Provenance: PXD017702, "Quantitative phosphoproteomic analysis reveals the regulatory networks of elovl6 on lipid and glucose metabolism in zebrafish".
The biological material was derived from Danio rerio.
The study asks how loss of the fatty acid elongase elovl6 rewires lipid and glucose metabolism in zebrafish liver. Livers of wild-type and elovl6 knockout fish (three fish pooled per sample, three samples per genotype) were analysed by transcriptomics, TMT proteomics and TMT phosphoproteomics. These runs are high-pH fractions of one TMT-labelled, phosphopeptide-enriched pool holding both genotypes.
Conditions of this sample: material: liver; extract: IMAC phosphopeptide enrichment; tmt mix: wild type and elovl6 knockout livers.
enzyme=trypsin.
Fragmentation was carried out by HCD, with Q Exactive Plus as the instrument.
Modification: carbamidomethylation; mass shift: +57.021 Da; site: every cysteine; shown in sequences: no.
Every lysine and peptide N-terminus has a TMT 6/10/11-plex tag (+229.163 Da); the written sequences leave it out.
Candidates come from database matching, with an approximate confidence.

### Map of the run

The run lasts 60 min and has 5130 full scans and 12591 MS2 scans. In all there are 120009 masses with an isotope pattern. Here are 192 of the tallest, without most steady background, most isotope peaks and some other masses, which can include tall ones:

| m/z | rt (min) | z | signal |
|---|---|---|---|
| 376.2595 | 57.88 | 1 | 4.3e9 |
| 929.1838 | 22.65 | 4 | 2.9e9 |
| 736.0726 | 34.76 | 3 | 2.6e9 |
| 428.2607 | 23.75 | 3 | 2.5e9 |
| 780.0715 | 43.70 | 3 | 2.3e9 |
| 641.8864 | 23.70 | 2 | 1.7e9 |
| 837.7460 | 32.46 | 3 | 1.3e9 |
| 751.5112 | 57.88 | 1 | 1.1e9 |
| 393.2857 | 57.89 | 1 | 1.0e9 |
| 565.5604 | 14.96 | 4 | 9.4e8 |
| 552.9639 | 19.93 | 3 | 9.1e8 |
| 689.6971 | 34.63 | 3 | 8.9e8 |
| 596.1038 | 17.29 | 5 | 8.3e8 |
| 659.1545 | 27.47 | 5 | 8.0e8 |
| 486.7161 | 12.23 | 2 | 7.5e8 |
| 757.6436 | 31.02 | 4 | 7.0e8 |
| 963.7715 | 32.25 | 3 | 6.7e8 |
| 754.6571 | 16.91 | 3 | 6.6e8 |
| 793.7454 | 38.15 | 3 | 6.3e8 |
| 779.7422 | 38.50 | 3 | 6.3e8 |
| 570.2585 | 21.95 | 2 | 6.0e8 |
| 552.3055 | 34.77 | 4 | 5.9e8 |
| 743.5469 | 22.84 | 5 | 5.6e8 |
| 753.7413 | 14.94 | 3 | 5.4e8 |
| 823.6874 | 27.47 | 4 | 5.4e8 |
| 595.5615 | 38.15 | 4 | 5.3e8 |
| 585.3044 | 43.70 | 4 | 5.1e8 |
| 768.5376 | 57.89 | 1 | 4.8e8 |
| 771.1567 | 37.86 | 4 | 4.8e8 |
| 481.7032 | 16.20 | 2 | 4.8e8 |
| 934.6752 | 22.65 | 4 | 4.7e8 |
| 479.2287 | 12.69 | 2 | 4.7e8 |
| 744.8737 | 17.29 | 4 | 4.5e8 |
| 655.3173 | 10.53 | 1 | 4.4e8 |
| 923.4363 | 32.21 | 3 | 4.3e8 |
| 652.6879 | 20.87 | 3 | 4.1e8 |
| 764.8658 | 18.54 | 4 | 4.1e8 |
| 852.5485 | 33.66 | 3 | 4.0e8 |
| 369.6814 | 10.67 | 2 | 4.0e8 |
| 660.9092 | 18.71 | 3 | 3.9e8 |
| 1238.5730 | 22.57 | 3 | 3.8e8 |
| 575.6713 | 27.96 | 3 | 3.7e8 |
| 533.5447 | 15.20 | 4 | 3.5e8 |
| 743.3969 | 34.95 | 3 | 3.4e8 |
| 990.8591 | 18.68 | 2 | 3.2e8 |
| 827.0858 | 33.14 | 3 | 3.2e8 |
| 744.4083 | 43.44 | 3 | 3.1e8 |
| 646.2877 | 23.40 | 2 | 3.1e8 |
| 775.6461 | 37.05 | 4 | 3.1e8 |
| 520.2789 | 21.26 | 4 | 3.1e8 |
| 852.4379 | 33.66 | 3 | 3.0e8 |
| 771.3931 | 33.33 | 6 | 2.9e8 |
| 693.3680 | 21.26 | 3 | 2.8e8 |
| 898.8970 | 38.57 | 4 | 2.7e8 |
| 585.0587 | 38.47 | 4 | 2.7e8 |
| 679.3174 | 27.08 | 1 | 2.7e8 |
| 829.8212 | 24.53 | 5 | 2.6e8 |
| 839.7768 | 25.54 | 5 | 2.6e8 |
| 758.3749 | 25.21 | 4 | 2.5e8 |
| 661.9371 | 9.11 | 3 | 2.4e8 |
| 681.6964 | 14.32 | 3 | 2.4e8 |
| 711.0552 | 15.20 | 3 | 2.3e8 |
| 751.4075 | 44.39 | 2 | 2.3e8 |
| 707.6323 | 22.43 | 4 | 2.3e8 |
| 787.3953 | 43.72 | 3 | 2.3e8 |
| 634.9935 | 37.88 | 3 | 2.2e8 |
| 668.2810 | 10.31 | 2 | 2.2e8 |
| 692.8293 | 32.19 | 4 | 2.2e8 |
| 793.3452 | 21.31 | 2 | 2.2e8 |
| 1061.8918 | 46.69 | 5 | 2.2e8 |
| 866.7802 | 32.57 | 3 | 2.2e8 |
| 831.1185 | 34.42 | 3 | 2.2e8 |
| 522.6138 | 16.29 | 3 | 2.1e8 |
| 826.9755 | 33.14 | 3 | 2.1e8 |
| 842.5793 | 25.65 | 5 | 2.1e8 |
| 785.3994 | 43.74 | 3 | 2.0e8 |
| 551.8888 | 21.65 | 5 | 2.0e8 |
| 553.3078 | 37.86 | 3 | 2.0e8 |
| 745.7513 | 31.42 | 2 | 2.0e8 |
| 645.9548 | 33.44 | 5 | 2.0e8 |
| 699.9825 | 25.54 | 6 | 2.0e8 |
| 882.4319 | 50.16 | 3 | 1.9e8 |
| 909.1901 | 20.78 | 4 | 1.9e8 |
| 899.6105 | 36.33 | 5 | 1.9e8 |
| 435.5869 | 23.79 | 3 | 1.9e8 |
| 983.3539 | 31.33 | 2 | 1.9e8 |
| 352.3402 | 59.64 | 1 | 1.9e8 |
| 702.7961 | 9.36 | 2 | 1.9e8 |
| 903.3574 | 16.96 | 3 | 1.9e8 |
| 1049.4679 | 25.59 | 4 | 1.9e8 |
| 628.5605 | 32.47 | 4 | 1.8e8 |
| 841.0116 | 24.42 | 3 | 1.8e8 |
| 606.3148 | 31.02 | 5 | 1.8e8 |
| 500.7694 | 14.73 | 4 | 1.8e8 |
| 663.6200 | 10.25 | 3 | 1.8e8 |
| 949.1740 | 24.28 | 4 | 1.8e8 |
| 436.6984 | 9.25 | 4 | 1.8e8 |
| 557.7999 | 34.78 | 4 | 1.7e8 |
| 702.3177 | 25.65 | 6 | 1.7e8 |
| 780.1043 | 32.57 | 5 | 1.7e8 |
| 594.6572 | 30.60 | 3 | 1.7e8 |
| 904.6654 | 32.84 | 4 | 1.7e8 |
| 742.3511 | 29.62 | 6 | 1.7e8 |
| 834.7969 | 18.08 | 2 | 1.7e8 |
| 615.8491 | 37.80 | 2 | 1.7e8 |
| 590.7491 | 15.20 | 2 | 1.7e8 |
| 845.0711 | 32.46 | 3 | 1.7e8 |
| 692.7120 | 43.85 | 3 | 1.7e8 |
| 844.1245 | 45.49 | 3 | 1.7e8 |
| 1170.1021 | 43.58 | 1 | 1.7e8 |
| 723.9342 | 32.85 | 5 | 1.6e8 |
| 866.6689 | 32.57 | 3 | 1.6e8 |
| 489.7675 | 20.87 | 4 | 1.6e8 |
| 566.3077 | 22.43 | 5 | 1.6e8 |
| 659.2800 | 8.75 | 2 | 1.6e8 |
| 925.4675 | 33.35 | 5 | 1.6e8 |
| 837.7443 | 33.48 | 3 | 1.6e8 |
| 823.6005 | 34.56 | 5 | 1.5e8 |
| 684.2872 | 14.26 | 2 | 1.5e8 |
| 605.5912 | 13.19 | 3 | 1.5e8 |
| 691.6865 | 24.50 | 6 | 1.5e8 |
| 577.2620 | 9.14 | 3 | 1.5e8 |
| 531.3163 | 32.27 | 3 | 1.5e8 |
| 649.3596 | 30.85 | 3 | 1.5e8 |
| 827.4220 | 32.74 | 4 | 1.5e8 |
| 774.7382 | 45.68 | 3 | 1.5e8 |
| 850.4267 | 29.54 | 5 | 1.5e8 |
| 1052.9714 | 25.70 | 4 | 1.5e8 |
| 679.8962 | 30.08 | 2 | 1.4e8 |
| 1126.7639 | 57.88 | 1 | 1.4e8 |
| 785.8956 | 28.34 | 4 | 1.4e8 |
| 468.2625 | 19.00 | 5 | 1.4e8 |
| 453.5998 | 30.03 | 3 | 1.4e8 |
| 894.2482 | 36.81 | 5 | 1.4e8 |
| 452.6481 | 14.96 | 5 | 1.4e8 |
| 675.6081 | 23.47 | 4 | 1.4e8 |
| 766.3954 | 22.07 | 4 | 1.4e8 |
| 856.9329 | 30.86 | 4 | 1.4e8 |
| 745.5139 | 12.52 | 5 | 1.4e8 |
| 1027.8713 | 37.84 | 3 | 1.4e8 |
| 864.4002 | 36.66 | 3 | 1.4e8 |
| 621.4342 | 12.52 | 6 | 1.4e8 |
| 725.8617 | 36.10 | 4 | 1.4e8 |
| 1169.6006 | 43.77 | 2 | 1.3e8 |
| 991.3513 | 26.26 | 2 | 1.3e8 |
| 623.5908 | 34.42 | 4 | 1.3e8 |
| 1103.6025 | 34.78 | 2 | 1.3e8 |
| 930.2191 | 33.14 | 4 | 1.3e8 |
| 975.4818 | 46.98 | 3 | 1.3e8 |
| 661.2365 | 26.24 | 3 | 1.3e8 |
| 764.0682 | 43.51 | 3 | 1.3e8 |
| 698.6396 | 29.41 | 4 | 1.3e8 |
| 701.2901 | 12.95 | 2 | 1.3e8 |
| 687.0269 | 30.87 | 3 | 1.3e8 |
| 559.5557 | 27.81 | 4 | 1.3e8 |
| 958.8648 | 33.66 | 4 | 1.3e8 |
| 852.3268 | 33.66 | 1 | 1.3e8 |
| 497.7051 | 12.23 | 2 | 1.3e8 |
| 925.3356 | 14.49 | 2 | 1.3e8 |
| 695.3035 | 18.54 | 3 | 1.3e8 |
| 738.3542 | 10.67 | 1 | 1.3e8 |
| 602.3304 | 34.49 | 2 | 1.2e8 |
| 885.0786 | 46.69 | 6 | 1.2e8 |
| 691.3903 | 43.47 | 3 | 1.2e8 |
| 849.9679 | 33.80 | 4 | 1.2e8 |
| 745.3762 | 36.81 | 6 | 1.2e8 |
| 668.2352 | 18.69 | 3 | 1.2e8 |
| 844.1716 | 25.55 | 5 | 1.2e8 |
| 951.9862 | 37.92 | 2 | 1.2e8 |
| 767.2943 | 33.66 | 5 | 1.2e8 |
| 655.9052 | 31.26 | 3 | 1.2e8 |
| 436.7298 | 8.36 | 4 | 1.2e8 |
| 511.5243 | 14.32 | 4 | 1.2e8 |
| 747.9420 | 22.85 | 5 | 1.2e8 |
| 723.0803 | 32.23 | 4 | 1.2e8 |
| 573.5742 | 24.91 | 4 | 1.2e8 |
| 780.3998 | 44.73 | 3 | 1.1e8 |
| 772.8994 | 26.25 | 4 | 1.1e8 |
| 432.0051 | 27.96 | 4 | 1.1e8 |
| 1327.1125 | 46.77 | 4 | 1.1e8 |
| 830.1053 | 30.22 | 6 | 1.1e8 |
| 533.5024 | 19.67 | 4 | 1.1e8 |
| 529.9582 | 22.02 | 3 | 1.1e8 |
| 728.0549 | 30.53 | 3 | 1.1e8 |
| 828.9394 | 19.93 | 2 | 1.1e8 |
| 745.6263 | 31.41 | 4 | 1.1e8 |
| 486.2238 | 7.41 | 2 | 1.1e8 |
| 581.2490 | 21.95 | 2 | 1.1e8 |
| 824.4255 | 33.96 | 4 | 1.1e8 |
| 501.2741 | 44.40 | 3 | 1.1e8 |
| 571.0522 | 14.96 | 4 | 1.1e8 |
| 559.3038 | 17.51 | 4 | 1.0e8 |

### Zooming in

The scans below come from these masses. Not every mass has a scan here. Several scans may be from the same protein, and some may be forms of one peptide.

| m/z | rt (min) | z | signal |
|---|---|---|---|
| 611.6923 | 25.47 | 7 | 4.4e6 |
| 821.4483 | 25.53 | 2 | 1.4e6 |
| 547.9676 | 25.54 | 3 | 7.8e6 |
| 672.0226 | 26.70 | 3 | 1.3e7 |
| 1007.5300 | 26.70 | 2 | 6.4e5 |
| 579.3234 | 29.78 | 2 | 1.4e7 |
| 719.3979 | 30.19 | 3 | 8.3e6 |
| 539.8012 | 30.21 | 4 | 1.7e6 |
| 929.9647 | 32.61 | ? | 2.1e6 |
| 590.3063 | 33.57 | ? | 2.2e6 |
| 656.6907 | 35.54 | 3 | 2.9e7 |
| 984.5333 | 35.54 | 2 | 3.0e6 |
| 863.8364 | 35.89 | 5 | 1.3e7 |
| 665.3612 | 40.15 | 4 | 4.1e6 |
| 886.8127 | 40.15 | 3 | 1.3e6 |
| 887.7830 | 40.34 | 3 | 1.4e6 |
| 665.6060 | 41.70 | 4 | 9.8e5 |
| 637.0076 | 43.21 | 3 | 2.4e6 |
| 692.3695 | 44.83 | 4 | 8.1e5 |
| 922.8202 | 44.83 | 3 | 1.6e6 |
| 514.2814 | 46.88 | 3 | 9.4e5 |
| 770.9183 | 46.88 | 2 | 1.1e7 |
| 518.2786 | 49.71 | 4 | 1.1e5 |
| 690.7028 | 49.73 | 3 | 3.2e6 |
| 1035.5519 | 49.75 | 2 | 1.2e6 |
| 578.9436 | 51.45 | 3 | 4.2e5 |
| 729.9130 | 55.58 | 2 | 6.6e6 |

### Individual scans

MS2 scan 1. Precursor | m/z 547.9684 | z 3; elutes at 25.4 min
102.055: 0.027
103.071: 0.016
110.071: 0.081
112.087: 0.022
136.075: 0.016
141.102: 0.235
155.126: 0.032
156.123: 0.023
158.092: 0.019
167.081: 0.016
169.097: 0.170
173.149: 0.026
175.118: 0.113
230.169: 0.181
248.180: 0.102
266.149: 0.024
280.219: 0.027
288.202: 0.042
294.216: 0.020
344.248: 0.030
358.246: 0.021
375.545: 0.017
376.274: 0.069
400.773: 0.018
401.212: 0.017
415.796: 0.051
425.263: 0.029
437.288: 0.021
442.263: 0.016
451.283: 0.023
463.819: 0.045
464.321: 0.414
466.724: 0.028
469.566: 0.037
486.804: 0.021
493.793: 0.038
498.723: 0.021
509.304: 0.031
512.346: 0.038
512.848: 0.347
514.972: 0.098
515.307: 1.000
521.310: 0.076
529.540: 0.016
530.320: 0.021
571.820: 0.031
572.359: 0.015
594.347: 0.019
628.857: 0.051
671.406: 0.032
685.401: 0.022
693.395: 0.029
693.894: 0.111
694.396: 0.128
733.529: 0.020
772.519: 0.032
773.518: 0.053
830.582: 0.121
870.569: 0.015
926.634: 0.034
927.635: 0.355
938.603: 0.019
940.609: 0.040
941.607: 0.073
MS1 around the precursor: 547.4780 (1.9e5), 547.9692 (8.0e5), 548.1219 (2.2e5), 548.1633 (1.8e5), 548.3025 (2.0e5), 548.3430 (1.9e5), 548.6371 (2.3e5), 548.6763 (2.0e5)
Match: KQWASQS[+79.9663]LR (strong, 90%); or KQWAS[+79.9663]QSLR (very weak, 10%)
The fragments leave the site open.
Peak assignments under the best match:
- 112.087: R-NH3 immonium
- 158.092: y1-NH3
- 175.118: y1
- 230.169: intact tag
- 288.202: y2
- 294.216: b1++
- 358.246: b2++
- 451.283: b3++
- 486.804: b4++
- 515.307: p-H3PO4+++
- 521.310: b5-H2O++
- 530.320: b5++
- 594.347: b6++
- 628.857: b7-H3PO4++
- 685.401: b8-H3PO4++

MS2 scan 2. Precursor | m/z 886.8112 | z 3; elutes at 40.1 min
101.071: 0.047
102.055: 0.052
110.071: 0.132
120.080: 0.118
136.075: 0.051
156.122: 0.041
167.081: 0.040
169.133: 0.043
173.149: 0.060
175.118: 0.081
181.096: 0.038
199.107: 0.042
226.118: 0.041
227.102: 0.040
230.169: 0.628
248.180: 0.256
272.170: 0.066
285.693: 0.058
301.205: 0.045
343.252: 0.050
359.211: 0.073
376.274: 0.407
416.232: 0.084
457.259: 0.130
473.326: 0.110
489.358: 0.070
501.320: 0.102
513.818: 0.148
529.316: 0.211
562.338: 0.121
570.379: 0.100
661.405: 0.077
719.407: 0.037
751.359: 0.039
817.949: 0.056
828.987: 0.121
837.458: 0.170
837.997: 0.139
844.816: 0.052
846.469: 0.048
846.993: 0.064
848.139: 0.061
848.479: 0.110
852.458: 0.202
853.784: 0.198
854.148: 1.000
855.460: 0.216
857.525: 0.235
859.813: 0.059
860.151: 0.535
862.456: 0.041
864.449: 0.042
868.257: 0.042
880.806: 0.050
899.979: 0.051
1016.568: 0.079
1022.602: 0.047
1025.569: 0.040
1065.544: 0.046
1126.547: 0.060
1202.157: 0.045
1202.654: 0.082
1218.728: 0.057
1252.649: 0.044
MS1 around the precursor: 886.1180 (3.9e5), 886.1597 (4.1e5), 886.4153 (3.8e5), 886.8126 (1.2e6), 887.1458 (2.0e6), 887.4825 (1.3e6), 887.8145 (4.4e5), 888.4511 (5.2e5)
Match: EGLPVNNIFQHRS[+79.9663]PVVGEK (strong, 90%)
Peak assignments:
- 101.071: Q immonium
- 102.055: E immonium
- 110.071: H immonium
- 120.080: F immonium
- 230.169: intact tag
- 359.211: b1
- 376.274: y1
- 416.232: b2
- 501.320: a3
- 529.316: b3
- 562.338: y3
- 661.405: y4
- 817.949: b12++
- 852.458: b13-H3PO4++
- 854.148: p-H3PO4+++
- 857.525: y6
- 880.806: p-H2O+++
- 1016.568: y16-H3PO4++
- 1065.544: y16++

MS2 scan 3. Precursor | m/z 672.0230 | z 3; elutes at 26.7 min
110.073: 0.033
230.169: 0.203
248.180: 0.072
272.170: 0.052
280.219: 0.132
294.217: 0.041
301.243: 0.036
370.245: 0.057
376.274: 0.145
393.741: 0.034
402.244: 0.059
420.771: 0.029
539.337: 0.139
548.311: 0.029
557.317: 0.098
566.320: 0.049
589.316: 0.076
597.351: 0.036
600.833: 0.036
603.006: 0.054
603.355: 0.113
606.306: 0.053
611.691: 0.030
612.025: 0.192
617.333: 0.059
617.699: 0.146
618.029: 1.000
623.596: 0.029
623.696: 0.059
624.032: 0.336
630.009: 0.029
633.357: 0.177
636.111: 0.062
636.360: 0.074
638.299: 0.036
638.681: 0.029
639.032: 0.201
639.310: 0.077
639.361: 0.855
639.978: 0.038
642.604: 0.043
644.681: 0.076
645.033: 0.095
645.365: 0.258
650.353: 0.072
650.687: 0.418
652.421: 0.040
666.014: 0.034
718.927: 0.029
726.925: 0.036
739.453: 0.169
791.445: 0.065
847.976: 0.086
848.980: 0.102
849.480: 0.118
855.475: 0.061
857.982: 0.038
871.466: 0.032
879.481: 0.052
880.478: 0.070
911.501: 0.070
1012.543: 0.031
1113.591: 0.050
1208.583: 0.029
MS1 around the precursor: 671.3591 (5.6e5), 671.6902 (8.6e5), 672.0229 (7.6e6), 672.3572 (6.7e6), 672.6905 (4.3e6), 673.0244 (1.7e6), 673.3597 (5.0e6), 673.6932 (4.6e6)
Match: KM[+15.9949]S[+79.9663]TTGDSLYK (very strong, 98%)
Peak assignments:
- 230.169: intact tag
- 294.217: b1++
- 376.274: y1
- 402.244: b3-H3PO4++
- 539.337: y2
- 589.316: b7-H3PO4++
- 638.299: b7++
- 639.361: p-H3PO4+++
- 650.687: p-CH4SO+++
- 652.421: y3
- 666.014: p-H2O+++
- 739.453: y4
- 911.501: y6
- 1012.543: y7
- 1113.591: y8

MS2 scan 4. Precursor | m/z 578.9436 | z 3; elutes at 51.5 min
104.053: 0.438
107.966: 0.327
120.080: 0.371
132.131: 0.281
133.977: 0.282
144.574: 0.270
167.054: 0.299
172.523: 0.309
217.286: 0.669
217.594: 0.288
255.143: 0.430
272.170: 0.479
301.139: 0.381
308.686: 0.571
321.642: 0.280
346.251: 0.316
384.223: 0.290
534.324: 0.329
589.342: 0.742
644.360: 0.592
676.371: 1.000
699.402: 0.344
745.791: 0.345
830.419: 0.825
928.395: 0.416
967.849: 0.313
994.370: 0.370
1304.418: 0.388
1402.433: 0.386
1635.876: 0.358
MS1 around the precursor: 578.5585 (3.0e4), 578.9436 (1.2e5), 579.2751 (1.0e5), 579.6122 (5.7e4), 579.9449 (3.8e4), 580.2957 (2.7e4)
Match: TMS[+79.9663]LADMSGFLPR (moderate, 80%); or T[+79.9663]MSLADMSGFLPR (very weak, 10%)
The fragments leave the site open.
Peak assignments under the best match:
- 104.053: M immonium
- 120.080: F immonium
- 255.143: y2-NH3
- 272.170: y2
- 589.342: y5
- 644.360: b4-H3PO4
- 676.371: y6
- 830.419: b6-H3PO4
- 928.395: b6

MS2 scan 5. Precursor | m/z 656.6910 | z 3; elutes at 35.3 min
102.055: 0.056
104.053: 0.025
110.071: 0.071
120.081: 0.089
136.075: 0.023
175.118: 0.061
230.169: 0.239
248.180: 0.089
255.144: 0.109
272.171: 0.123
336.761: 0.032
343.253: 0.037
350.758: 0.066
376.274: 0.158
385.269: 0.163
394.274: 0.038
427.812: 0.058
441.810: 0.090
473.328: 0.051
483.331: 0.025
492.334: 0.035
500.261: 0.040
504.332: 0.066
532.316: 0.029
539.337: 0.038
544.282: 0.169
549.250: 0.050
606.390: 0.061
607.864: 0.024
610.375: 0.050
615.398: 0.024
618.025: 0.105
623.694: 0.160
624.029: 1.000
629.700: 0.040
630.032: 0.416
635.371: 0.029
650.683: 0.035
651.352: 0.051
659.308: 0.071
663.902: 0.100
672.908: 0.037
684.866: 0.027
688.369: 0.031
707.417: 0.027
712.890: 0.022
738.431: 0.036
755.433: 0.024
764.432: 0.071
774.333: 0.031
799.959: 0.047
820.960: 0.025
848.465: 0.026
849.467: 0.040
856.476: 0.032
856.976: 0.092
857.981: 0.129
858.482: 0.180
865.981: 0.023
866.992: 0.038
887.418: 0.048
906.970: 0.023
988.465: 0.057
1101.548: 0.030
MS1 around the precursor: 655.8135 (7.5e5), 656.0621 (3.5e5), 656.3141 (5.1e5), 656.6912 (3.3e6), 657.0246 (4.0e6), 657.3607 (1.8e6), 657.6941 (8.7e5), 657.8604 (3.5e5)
Match: LKS[+79.9663]ITLDDSNAPR (very strong, 99%)
Peak assignments:
- 175.118: y1
- 230.169: intact tag
- 255.144: y2-NH3
- 272.171: y2
- 343.253: b1
- 350.758: b2++
- 385.269: b3-H3PO4++
- 441.810: b4-H3PO4++
- 492.334: b5-H3PO4++
- 532.316: b5-H2O++
- 544.282: y5
- 606.390: b7-H3PO4++
- 624.029: p-H3PO4+++
- 650.683: p-H2O+++
- 659.308: y6
- 663.902: b8-H3PO4++
- 707.417: b9-H3PO4++
- 712.890: b8++
- 764.432: b10-H3PO4++
- 774.333: y7
- 799.959: b11-H3PO4++
- 887.418: y8
- 988.465: y9
- 1101.548: y10

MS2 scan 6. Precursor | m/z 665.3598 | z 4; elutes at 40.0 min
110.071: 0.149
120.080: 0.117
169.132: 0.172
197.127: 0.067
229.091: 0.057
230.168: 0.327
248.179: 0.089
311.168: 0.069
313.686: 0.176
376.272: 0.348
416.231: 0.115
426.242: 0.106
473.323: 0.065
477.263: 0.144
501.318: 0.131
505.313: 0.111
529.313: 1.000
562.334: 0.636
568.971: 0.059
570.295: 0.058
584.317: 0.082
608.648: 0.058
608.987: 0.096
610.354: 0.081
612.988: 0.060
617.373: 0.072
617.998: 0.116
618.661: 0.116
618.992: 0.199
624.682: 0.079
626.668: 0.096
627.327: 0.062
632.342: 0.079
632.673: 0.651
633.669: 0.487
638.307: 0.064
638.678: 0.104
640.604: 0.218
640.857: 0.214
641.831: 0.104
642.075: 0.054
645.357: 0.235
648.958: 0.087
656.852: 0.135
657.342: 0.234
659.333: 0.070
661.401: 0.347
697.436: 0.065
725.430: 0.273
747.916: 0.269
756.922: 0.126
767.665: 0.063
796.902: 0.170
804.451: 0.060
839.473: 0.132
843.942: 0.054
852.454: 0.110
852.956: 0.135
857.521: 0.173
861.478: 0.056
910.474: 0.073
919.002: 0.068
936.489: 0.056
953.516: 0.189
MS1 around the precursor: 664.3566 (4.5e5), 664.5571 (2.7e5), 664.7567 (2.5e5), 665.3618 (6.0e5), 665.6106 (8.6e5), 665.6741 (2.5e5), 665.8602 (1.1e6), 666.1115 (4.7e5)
Same neutral mass as scan 2, in a different charge state and at about the same time. The peaks in common include scan 2's b2, b3, y1, y3, y4 and y6.
Match: EGLPVNNIFQHRS[+79.9663]PVVGEK (very strong, 99%)
Peak assignments:
- 110.071: H immonium
- 120.080: F immonium
- 169.132: internal PV-CO
- 197.127: internal PV
- 229.091: internal NN
- 230.168: intact tag
- 311.168: internal PVN
- 376.272: y1
- 416.231: b2
- 501.318: a3
- 505.313: y2
- 529.313: b3
- 562.334: y3
- 610.354: y9-H3PO4++
- 640.857: p-H3PO4++++
- 661.401: y4
- 697.436: a5
- 725.430: b5
- 747.916: y11-H3PO4++
- 796.902: y11++
- 804.451: y12-H3PO4++
- 839.473: b6
- 852.454: b13-H3PO4++
- 852.956: b13-H3PO4++ M+1
- 857.521: y6
- 861.478: y13-H3PO4++
- 910.474: y13++
- 936.489: b7-NH3
- 953.516: b7

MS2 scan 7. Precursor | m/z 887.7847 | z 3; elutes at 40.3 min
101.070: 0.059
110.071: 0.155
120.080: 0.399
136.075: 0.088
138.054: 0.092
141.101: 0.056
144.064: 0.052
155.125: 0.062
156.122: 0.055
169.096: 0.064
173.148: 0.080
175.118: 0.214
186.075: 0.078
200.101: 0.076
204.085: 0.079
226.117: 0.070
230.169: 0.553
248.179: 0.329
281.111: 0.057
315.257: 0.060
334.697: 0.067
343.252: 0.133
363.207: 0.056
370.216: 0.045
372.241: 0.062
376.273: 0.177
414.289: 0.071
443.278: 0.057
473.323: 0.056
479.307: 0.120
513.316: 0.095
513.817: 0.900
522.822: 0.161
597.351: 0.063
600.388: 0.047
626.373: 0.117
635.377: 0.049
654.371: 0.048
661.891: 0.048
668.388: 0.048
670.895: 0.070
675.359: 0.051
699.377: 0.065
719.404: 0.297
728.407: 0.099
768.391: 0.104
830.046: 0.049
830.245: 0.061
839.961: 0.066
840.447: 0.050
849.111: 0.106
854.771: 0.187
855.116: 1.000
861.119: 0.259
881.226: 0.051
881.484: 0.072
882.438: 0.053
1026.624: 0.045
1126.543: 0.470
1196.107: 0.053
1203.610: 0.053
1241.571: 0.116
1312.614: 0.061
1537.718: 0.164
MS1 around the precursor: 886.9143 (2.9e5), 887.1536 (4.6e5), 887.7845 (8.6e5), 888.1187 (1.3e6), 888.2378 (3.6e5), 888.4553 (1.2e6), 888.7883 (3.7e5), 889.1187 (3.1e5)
Match: LAGKES[+79.9663]PQAN[+0.9840]GGPSETYFLR (strong, 90%)
Peak assignments:
- 101.070: Q immonium
- 120.080: F immonium
- 136.075: Y immonium
- 175.118: y1
- 200.101: internal QA
- 226.117: internal PQ
- 230.169: intact tag
- 315.257: a1
- 343.252: b1
- 414.289: b2
- 479.307: b5++
- 513.817: b6-H3PO4++
- 626.373: b8-H3PO4++
- 661.891: b9-H3PO4++
- 675.359: b8++
- 699.377: y5
- 719.404: b10-H3PO4++
- 768.391: b10++
- 855.116: p-H3PO4+++
- 1026.624: b6-H3PO4
- 1126.543: y10
- 1241.571: y11
- 1312.614: y12
- 1537.718: y14

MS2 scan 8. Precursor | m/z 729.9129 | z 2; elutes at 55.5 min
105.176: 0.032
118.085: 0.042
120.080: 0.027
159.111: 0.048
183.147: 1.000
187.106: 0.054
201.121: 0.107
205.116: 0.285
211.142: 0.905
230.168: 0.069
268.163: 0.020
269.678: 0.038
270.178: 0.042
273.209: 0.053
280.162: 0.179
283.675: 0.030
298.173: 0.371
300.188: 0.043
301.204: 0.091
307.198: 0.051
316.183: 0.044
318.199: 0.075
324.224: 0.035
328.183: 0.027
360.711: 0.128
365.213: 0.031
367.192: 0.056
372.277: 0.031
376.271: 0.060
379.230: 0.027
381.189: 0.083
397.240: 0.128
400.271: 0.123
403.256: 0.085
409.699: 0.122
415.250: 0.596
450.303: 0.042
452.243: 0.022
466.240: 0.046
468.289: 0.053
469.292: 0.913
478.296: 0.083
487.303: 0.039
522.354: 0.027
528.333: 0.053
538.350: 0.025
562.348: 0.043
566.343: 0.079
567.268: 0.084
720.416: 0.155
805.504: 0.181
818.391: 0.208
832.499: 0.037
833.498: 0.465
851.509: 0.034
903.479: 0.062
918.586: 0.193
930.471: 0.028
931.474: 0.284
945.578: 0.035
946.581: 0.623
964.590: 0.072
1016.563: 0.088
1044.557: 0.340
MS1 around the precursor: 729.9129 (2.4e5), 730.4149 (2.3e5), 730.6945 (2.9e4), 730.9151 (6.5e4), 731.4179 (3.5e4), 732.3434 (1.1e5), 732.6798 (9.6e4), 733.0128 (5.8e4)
Match: AVS[+79.9663]PPGLLPLSV (very strong, 99%)
Peak assignments:
- 118.085: y1
- 183.147: internal LP-CO
- 187.106: y2-H2O
- 201.121: internal LS
- 205.116: y2
- 211.142: internal LP
- 230.168: intact tag
- 268.163: internal PGL
- 273.209: a1
- 280.162: internal PLS-H2O
- 298.173: internal PLS
- 300.188: y3-H2O
- 301.204: b1
- 318.199: y3
- 324.224: internal LLP
- 365.213: internal PPGL
- 372.277: a2
- 397.240: y4-H2O
- 400.271: b2
- 415.250: y4
- 469.292: b3-H3PO4
- 478.296: internal PPGLL
- 528.333: y5
- 566.343: b4-H3PO4
- 567.268: b3
- 720.416: b6-H3PO4
- 818.391: b6
- 833.498: b7-H3PO4
- 903.479: a7
- 931.474: b7
- 946.581: b8-H3PO4
- 1016.563: a8
- 1044.557: b8

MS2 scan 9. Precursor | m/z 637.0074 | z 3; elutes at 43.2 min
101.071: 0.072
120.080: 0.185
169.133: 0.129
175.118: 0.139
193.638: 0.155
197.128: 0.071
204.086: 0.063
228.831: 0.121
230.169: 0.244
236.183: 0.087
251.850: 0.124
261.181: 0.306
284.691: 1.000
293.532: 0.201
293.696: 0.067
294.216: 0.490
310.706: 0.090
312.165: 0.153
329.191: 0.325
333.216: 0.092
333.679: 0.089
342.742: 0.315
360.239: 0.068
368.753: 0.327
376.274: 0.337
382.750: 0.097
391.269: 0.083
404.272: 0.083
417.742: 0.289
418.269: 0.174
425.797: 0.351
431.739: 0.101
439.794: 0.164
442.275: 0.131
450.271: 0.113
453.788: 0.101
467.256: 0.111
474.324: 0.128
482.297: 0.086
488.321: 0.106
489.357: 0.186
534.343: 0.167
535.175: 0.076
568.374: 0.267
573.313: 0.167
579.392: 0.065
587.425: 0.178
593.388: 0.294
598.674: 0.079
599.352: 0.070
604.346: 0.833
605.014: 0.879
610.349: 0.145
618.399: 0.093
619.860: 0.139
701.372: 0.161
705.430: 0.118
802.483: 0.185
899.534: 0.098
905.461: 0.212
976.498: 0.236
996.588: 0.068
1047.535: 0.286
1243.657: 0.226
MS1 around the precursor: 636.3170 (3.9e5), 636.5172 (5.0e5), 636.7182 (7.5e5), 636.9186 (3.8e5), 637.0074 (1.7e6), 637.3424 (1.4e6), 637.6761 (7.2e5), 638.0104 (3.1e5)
Match: RIS[+79.9663]PVAAGFQMLPGR (very strong, 99%)
Peak assignments:
- 101.071: Q immonium
- 120.080: F immonium
- 169.133: internal PV-CO
- 175.118: y1
- 193.638: b1++
- 197.128: internal PV
- 230.169: intact tag
- 284.691: b3-H3PO4++
- 312.165: y3-NH3
- 329.191: y3
- 333.216: b4-H3PO4++
- 333.679: b3++
- 382.750: b5-H3PO4++
- 418.269: b6-H3PO4++
- 431.739: b5++
- 442.275: y4
- 453.788: b7-H3PO4++
- 467.256: b6++
- 482.297: b8-H3PO4++
- 568.374: b3-H3PO4
- 573.313: y5
- 604.346: p-H3PO4+++
- 619.860: b10-H3PO4++
- 701.372: y6
- 905.461: y8
- 976.498: y9
- 1047.535: y10
- 1243.657: y12

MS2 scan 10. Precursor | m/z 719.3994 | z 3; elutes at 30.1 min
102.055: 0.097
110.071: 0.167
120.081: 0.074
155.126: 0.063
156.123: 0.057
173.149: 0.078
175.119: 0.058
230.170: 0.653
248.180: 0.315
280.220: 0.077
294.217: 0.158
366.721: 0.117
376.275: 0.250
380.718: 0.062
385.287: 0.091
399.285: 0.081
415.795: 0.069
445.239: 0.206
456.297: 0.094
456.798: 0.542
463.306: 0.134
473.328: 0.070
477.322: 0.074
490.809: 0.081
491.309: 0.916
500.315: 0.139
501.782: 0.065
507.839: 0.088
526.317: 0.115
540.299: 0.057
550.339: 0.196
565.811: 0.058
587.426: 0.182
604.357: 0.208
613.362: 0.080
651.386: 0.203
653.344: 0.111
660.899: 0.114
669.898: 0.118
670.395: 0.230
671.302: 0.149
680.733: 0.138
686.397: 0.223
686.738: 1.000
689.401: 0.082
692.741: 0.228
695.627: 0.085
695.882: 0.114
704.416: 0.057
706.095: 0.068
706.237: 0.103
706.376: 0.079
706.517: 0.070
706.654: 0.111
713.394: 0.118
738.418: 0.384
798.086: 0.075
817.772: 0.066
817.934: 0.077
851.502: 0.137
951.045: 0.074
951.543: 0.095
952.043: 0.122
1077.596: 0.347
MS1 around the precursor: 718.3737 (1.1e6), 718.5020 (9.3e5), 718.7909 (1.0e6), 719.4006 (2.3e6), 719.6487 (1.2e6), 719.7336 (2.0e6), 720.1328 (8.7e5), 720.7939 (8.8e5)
Match: KPIDS[+79.9663]PELSTSSK (very strong, 99%)
Peak assignments:
- 102.055: E immonium
- 230.170: intact tag
- 294.217: b1++
- 376.275: y1
- 399.285: b3++
- 456.798: b4++
- 463.306: y2
- 491.309: b5-H3PO4++
- 540.299: b5++
- 550.339: y3
- 587.426: b1
- 604.357: b7-H3PO4++
- 651.386: y4
- 653.344: b7++
- 660.899: b8-H3PO4++
- 686.738: p-H3PO4+++
- 704.416: b9-H3PO4++
- 713.394: p-H2O+++
- 738.418: y5
- 851.502: y6
- 1077.596: y8

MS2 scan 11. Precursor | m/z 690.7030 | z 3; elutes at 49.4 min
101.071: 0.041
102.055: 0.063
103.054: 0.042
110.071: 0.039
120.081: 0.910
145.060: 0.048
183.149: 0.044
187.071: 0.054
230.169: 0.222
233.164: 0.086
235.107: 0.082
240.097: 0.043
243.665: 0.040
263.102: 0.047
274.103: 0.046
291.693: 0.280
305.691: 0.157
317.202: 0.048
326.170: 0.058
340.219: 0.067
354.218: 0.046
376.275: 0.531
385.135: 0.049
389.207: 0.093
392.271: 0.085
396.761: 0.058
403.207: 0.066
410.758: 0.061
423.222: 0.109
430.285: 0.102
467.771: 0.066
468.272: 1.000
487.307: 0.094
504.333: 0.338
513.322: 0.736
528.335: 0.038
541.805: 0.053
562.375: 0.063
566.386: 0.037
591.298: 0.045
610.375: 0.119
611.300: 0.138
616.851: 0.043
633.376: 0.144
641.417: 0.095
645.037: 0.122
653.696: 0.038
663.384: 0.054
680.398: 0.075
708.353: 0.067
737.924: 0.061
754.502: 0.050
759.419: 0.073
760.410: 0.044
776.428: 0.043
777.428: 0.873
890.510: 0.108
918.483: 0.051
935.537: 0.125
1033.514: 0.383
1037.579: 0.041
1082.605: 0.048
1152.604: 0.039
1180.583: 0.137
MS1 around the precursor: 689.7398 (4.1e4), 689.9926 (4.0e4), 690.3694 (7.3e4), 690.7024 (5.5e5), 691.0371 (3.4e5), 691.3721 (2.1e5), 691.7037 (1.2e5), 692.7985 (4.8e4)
Match: SIT[+79.9663]PPLDFISGEQK (very strong, 99%)
Peak assignments:
- 101.071: Q immonium
- 102.055: E immonium
- 120.081: F immonium
- 145.060: internal SG
- 187.071: internal GE
- 230.169: intact tag
- 235.107: internal DF-CO
- 263.102: internal DF
- 274.103: internal SGE
- 317.202: b1
- 326.170: internal PLD
- 376.275: y1
- 423.222: internal PPLD
- 430.285: b2
- 487.307: y2-NH3
- 504.333: y2
- 513.322: b3-H3PO4
- 610.375: b4-H3PO4
- 611.300: b3
- 633.376: y3
- 708.353: b4
- 759.419: y5-H2O
- 777.428: y5
- 890.510: y6
- 918.483: b6
- 935.537: b7-H3PO4
- 1033.514: b7
- 1037.579: y7
- 1082.605: b8-H3PO4
- 1152.604: y8
- 1180.583: b8

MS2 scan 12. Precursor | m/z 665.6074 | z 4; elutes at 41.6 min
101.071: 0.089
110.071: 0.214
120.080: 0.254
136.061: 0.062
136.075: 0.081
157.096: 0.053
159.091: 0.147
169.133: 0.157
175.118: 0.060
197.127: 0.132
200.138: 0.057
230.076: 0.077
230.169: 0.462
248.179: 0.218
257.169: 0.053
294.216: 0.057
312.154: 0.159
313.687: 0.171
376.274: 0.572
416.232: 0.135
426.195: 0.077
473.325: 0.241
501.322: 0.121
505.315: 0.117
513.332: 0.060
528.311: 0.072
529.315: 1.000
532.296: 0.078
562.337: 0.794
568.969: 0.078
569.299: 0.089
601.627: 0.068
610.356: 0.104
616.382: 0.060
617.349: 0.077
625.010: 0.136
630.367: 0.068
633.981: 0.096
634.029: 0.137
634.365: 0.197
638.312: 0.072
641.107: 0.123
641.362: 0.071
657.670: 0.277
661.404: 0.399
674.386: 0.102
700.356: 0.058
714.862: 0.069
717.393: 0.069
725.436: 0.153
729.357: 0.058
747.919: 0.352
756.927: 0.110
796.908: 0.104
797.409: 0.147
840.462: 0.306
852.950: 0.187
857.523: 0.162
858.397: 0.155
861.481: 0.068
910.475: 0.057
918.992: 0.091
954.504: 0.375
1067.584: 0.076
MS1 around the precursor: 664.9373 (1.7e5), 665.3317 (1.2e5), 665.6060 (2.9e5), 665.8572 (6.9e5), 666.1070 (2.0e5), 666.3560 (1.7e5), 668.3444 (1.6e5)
Relative to scan 2, the neutral mass is about 0.99 Da heavier. The peaks in common include that scan's b2, b3, y1, y3, y4 and y6.
Match: EGLPVN[+0.9840]NIFQHRS[+79.9663]PVVGEK (strong, 90%)
Peak assignments:
- 101.071: Q immonium
- 110.071: H immonium
- 120.080: F immonium
- 157.096: internal VG
- 169.133: internal PV-CO
- 197.127: internal PV
- 230.076: internal N[+0.9840]N
- 230.169: intact tag
- 312.154: internal PVN[+0.9840]
- 376.274: y1
- 416.232: b2
- 426.195: internal PVN[+0.9840]N
- 501.322: a3
- 505.315: y2
- 529.315: b3
- 562.337: y3
- 569.299: y12+++
- 601.627: b13+++
- 610.356: y9-H3PO4++
- 633.981: b14+++
- 641.107: p-H3PO4++++
- 641.362: p-H3PO4++++ M+1
- 661.404: y4
- 674.386: y10-H3PO4++
- 714.862: y10-NH3++
- 725.436: b5
- 747.919: y11-H3PO4++
- 796.908: y11++
- 797.409: y11++ M+1
- 840.462: b6
- 852.950: b13-H3PO4++
- 857.523: y6
- 861.481: y13-H3PO4++
- 910.475: y13++
- 918.992: y14-H3PO4++
- 954.504: b7
- 1067.584: b8

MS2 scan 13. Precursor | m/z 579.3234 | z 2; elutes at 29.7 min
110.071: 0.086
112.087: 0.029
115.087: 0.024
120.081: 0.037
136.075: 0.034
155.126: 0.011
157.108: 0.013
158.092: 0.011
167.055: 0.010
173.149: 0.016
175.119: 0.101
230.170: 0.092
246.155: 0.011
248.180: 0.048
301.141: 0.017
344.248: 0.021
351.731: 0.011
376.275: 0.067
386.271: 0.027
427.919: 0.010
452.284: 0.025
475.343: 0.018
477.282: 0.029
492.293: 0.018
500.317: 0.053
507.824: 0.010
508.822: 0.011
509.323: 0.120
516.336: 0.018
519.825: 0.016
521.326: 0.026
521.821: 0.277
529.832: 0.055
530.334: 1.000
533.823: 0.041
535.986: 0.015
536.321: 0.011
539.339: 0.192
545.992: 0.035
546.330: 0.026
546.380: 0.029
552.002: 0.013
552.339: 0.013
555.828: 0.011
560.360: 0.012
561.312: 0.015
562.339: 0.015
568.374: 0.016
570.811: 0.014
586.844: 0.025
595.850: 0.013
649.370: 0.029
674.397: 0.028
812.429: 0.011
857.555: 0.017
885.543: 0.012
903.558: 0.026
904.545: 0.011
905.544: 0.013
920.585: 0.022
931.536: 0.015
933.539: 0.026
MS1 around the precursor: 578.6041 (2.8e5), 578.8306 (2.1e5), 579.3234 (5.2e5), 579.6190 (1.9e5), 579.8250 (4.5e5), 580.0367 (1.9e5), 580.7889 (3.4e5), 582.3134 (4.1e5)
Match: RLS[+79.9663]VFAR (moderate, 80%)
Peak assignments:
- 112.087: R-NH3 immonium
- 120.081: F immonium
- 157.108: y1-H2O
- 158.092: y1-NH3
- 175.119: y1
- 230.170: intact tag
- 246.155: y2
- 386.271: b1
- 492.293: y4
- 530.334: p-H3PO4++
- 561.312: y5-H3PO4
- 568.374: b3-H3PO4
- 570.811: p-NH3++
- 674.397: y6-H3PO4
- 885.543: b6-H3PO4

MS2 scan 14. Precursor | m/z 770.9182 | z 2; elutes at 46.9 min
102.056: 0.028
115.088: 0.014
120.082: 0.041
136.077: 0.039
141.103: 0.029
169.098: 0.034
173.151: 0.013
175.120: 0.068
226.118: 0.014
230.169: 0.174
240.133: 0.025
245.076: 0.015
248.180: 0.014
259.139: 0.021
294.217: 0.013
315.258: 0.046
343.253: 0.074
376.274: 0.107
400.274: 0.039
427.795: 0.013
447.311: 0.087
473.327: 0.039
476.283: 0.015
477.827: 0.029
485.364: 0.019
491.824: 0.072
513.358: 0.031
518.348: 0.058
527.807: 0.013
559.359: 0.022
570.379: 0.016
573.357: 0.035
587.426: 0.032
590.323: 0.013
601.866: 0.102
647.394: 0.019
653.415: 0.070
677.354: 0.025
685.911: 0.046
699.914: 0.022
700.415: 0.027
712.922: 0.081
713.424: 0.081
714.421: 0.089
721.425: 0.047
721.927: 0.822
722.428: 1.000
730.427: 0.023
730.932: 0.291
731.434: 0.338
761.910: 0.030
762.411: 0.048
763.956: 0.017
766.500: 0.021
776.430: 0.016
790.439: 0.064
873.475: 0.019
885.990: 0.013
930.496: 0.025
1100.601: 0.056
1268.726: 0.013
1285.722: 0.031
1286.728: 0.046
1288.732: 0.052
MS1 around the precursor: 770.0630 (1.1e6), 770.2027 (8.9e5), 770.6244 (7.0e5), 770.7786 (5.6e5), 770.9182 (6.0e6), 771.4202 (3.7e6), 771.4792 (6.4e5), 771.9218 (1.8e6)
Match: LGLGT[+79.9663]LSNSLTR (very strong, 99%)
Peak assignments:
- 175.120: y1
- 230.169: intact tag
- 259.139: y2-NH3
- 315.258: a1
- 343.253: b1
- 400.274: b2
- 476.283: y4
- 485.364: a3
- 513.358: b3
- 570.379: b4
- 590.323: y5
- 653.415: b5-H3PO4
- 677.354: y6
- 721.927: p-H3PO4++
- 722.428: p-H3PO4++ M+1
- 761.910: p-H2O++
- 762.411: p-H2O++ M+1
- 766.500: b6-H3PO4
- 790.439: y7
- 873.475: y8-H3PO4
- 930.496: y9-H3PO4
- 1100.601: y11-H3PO4
- 1268.726: b11-H3PO4

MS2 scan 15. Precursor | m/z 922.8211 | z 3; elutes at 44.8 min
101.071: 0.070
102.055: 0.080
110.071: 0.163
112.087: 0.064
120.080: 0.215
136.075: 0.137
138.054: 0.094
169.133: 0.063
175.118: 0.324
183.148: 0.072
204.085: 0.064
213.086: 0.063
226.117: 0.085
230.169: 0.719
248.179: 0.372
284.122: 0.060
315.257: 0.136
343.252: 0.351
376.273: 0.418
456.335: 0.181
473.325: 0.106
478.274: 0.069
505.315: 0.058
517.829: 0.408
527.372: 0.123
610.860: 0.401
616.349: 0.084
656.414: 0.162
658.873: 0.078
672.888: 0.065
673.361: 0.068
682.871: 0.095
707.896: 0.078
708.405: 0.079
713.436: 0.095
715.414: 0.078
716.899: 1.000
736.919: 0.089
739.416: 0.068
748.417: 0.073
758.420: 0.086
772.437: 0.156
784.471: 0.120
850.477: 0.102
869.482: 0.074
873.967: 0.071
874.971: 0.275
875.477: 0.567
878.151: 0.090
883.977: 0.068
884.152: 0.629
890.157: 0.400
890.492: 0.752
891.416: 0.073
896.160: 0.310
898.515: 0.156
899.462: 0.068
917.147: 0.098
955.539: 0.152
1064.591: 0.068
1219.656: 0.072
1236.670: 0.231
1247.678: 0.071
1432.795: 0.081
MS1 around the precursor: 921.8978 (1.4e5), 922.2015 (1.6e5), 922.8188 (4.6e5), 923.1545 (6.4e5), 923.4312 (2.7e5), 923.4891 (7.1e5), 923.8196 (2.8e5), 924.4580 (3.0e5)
Match: IIAEGANGPTT[+79.9663]PDADKIFIER (strong, 95%); or IIAEGANGPT[+79.9663]TPDADKIFIER (very weak, 5%)
The fragments leave the site open.
Peak assignments under the best match:
- 102.055: E immonium
- 112.087: R-NH3 immonium
- 120.080: F immonium
- 175.118: y1
- 213.086: internal PD
- 230.169: intact tag
- 284.122: internal PDA
- 315.257: a1
- 343.252: b1
- 456.335: b2
- 517.829: y6++
- 527.372: b3
- 610.860: y8++
- 656.414: b4
- 707.896: y10-H2O++
- 713.436: b5
- 716.899: y10++
- 758.420: y11-H3PO4++
- 784.471: b6
- 869.482: internal PDADKI
- 890.157: p-H3PO4+++
- 890.492: p-H3PO4+++ M+1
- 898.515: b7
- 917.147: p-NH3+++
- 955.539: b8
- 1236.670: b11-H3PO4
- 1247.678: b20-H3PO4++
- 1432.795: y10

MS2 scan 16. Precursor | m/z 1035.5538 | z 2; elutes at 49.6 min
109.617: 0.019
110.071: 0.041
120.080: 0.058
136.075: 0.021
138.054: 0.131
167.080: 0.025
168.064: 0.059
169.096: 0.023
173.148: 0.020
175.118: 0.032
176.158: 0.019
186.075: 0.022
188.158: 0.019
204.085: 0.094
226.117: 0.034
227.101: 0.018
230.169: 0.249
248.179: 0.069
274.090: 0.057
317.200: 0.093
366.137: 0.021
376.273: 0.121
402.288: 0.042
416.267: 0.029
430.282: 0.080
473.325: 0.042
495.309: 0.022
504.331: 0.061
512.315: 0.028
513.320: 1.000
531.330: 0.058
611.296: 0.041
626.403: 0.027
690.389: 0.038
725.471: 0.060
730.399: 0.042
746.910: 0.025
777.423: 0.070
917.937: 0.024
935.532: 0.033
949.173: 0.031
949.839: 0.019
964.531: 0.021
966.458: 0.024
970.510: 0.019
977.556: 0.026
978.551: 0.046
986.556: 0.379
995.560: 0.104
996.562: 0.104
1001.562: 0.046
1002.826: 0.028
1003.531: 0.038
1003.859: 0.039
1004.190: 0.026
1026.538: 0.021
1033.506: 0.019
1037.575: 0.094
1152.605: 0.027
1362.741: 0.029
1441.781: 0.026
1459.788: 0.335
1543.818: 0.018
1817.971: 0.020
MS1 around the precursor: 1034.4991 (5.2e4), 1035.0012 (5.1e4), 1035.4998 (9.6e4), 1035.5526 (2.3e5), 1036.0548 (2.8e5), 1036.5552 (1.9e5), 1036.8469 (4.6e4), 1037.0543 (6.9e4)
Same neutral mass as scan 11, in a different charge state and at about the same time. Recurring here: that scan's b2, b3, b7, y1, y2, y5, y7 and y8.
Match: SIT[+79.9663]PPLDFISGEQK (very strong, 99%)
Peak assignments:
- 120.080: F immonium
- 230.169: intact tag
- 317.200: b1
- 376.273: y1
- 402.288: a2
- 430.282: b2
- 504.331: y2
- 513.320: b3-H3PO4
- 611.296: b3
- 690.389: y4
- 730.399: y11++
- 777.423: y5
- 935.532: b7-H3PO4
- 986.556: p-H3PO4++
- 1026.538: p-H2O++
- 1033.506: b7
- 1037.575: y7
- 1152.605: y8
- 1362.741: y10
- 1441.781: y11-H2O
- 1459.788: y11

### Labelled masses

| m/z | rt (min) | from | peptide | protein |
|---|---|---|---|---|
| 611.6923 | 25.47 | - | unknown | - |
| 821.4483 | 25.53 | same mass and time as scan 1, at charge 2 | KQWASQS[+79.9663]LR (site uncertain) | lima1b |
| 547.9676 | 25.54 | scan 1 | KQWASQS[+79.9663]LR (site uncertain) | lima1b |
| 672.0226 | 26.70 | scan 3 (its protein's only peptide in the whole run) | KM[+15.9949]S[+79.9663]TTGDSLYK | dnajc5ga (rests on one peptide) |
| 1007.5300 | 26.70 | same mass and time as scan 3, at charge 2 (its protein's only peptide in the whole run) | KM[+15.9949]S[+79.9663]TTGDSLYK | dnajc5ga (rests on one peptide) |
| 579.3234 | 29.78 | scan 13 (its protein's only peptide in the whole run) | RLS[+79.9663]VFAR (uncertain) | mRNA decay activator protein ZFP36 (A5D6V0), if the peptide is right (rests on one peptide) |
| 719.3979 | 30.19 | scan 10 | KPIDS[+79.9663]PELSTSSK | lima1b |
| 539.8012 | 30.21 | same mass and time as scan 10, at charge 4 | KPIDS[+79.9663]PELSTSSK | lima1b |
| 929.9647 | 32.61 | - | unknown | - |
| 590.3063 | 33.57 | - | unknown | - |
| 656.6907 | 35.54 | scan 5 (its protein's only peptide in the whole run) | LKS[+79.9663]ITLDDSNAPR | csde1 (rests on one peptide) |
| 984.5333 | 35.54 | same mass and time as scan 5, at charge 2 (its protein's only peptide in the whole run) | LKS[+79.9663]ITLDDSNAPR | csde1 (rests on one peptide) |
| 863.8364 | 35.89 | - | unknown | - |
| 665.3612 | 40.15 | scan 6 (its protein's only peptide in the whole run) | EGLPVNNIFQHRS[+79.9663]PVVGEK | med16 (rests on one peptide) |
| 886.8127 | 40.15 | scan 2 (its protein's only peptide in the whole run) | EGLPVNNIFQHRS[+79.9663]PVVGEK | med16 (rests on one peptide) |
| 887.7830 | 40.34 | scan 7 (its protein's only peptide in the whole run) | LAGKES[+79.9663]PQAN[+0.9840]GGPSETYFLR | sbf1 (rests on one peptide) |
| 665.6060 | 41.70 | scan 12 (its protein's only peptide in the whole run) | EGLPVN[+0.9840]NIFQHRS[+79.9663]PVVGEK | med16 (rests on one peptide) |
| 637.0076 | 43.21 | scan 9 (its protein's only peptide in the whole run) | RIS[+79.9663]PVAAGFQMLPGR | rbm10 (rests on one peptide) |
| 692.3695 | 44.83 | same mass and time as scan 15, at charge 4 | IIAEGANGPTT[+79.9663]PDADKIFIER (site uncertain) | glud1b |
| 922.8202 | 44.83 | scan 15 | IIAEGANGPTT[+79.9663]PDADKIFIER (site uncertain) | glud1b |
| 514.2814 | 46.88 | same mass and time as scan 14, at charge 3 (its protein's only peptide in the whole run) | LGLGT[+79.9663]LSNSLTR | sbf1 (rests on one peptide) |
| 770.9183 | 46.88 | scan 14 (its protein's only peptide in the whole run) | LGLGT[+79.9663]LSNSLTR | sbf1 (rests on one peptide) |
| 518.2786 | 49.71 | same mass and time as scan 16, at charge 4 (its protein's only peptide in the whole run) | SIT[+79.9663]PPLDFISGEQK | si:ch211-201o1.1 (rests on one peptide) |
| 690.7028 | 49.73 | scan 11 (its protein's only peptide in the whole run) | SIT[+79.9663]PPLDFISGEQK | si:ch211-201o1.1 (rests on one peptide) |
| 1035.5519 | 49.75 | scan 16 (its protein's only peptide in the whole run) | SIT[+79.9663]PPLDFISGEQK | si:ch211-201o1.1 (rests on one peptide) |
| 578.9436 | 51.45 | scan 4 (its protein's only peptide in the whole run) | TMS[+79.9663]LADMSGFLPR (site uncertain) | arhgap33 (rests on one peptide) |
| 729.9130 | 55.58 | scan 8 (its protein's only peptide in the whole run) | AVS[+79.9663]PPGLLPLSV | ndel1b (rests on one peptide) |

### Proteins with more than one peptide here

- Scans 1 and 10: 2 peptides of Uncharacterized protein lima1b isoform X1 (lima1b, A0AC58GRC9). These scans cover residues 9-17 and 174-186 of its 1126 residues.
- Scans 7 and 14: 2 peptides of Myotubularin-related protein 5 isoform X1 (sbf1, A0A2R8PWA9). These scans cover residues 1148-1159 and 1370-1389 of its 1936 residues.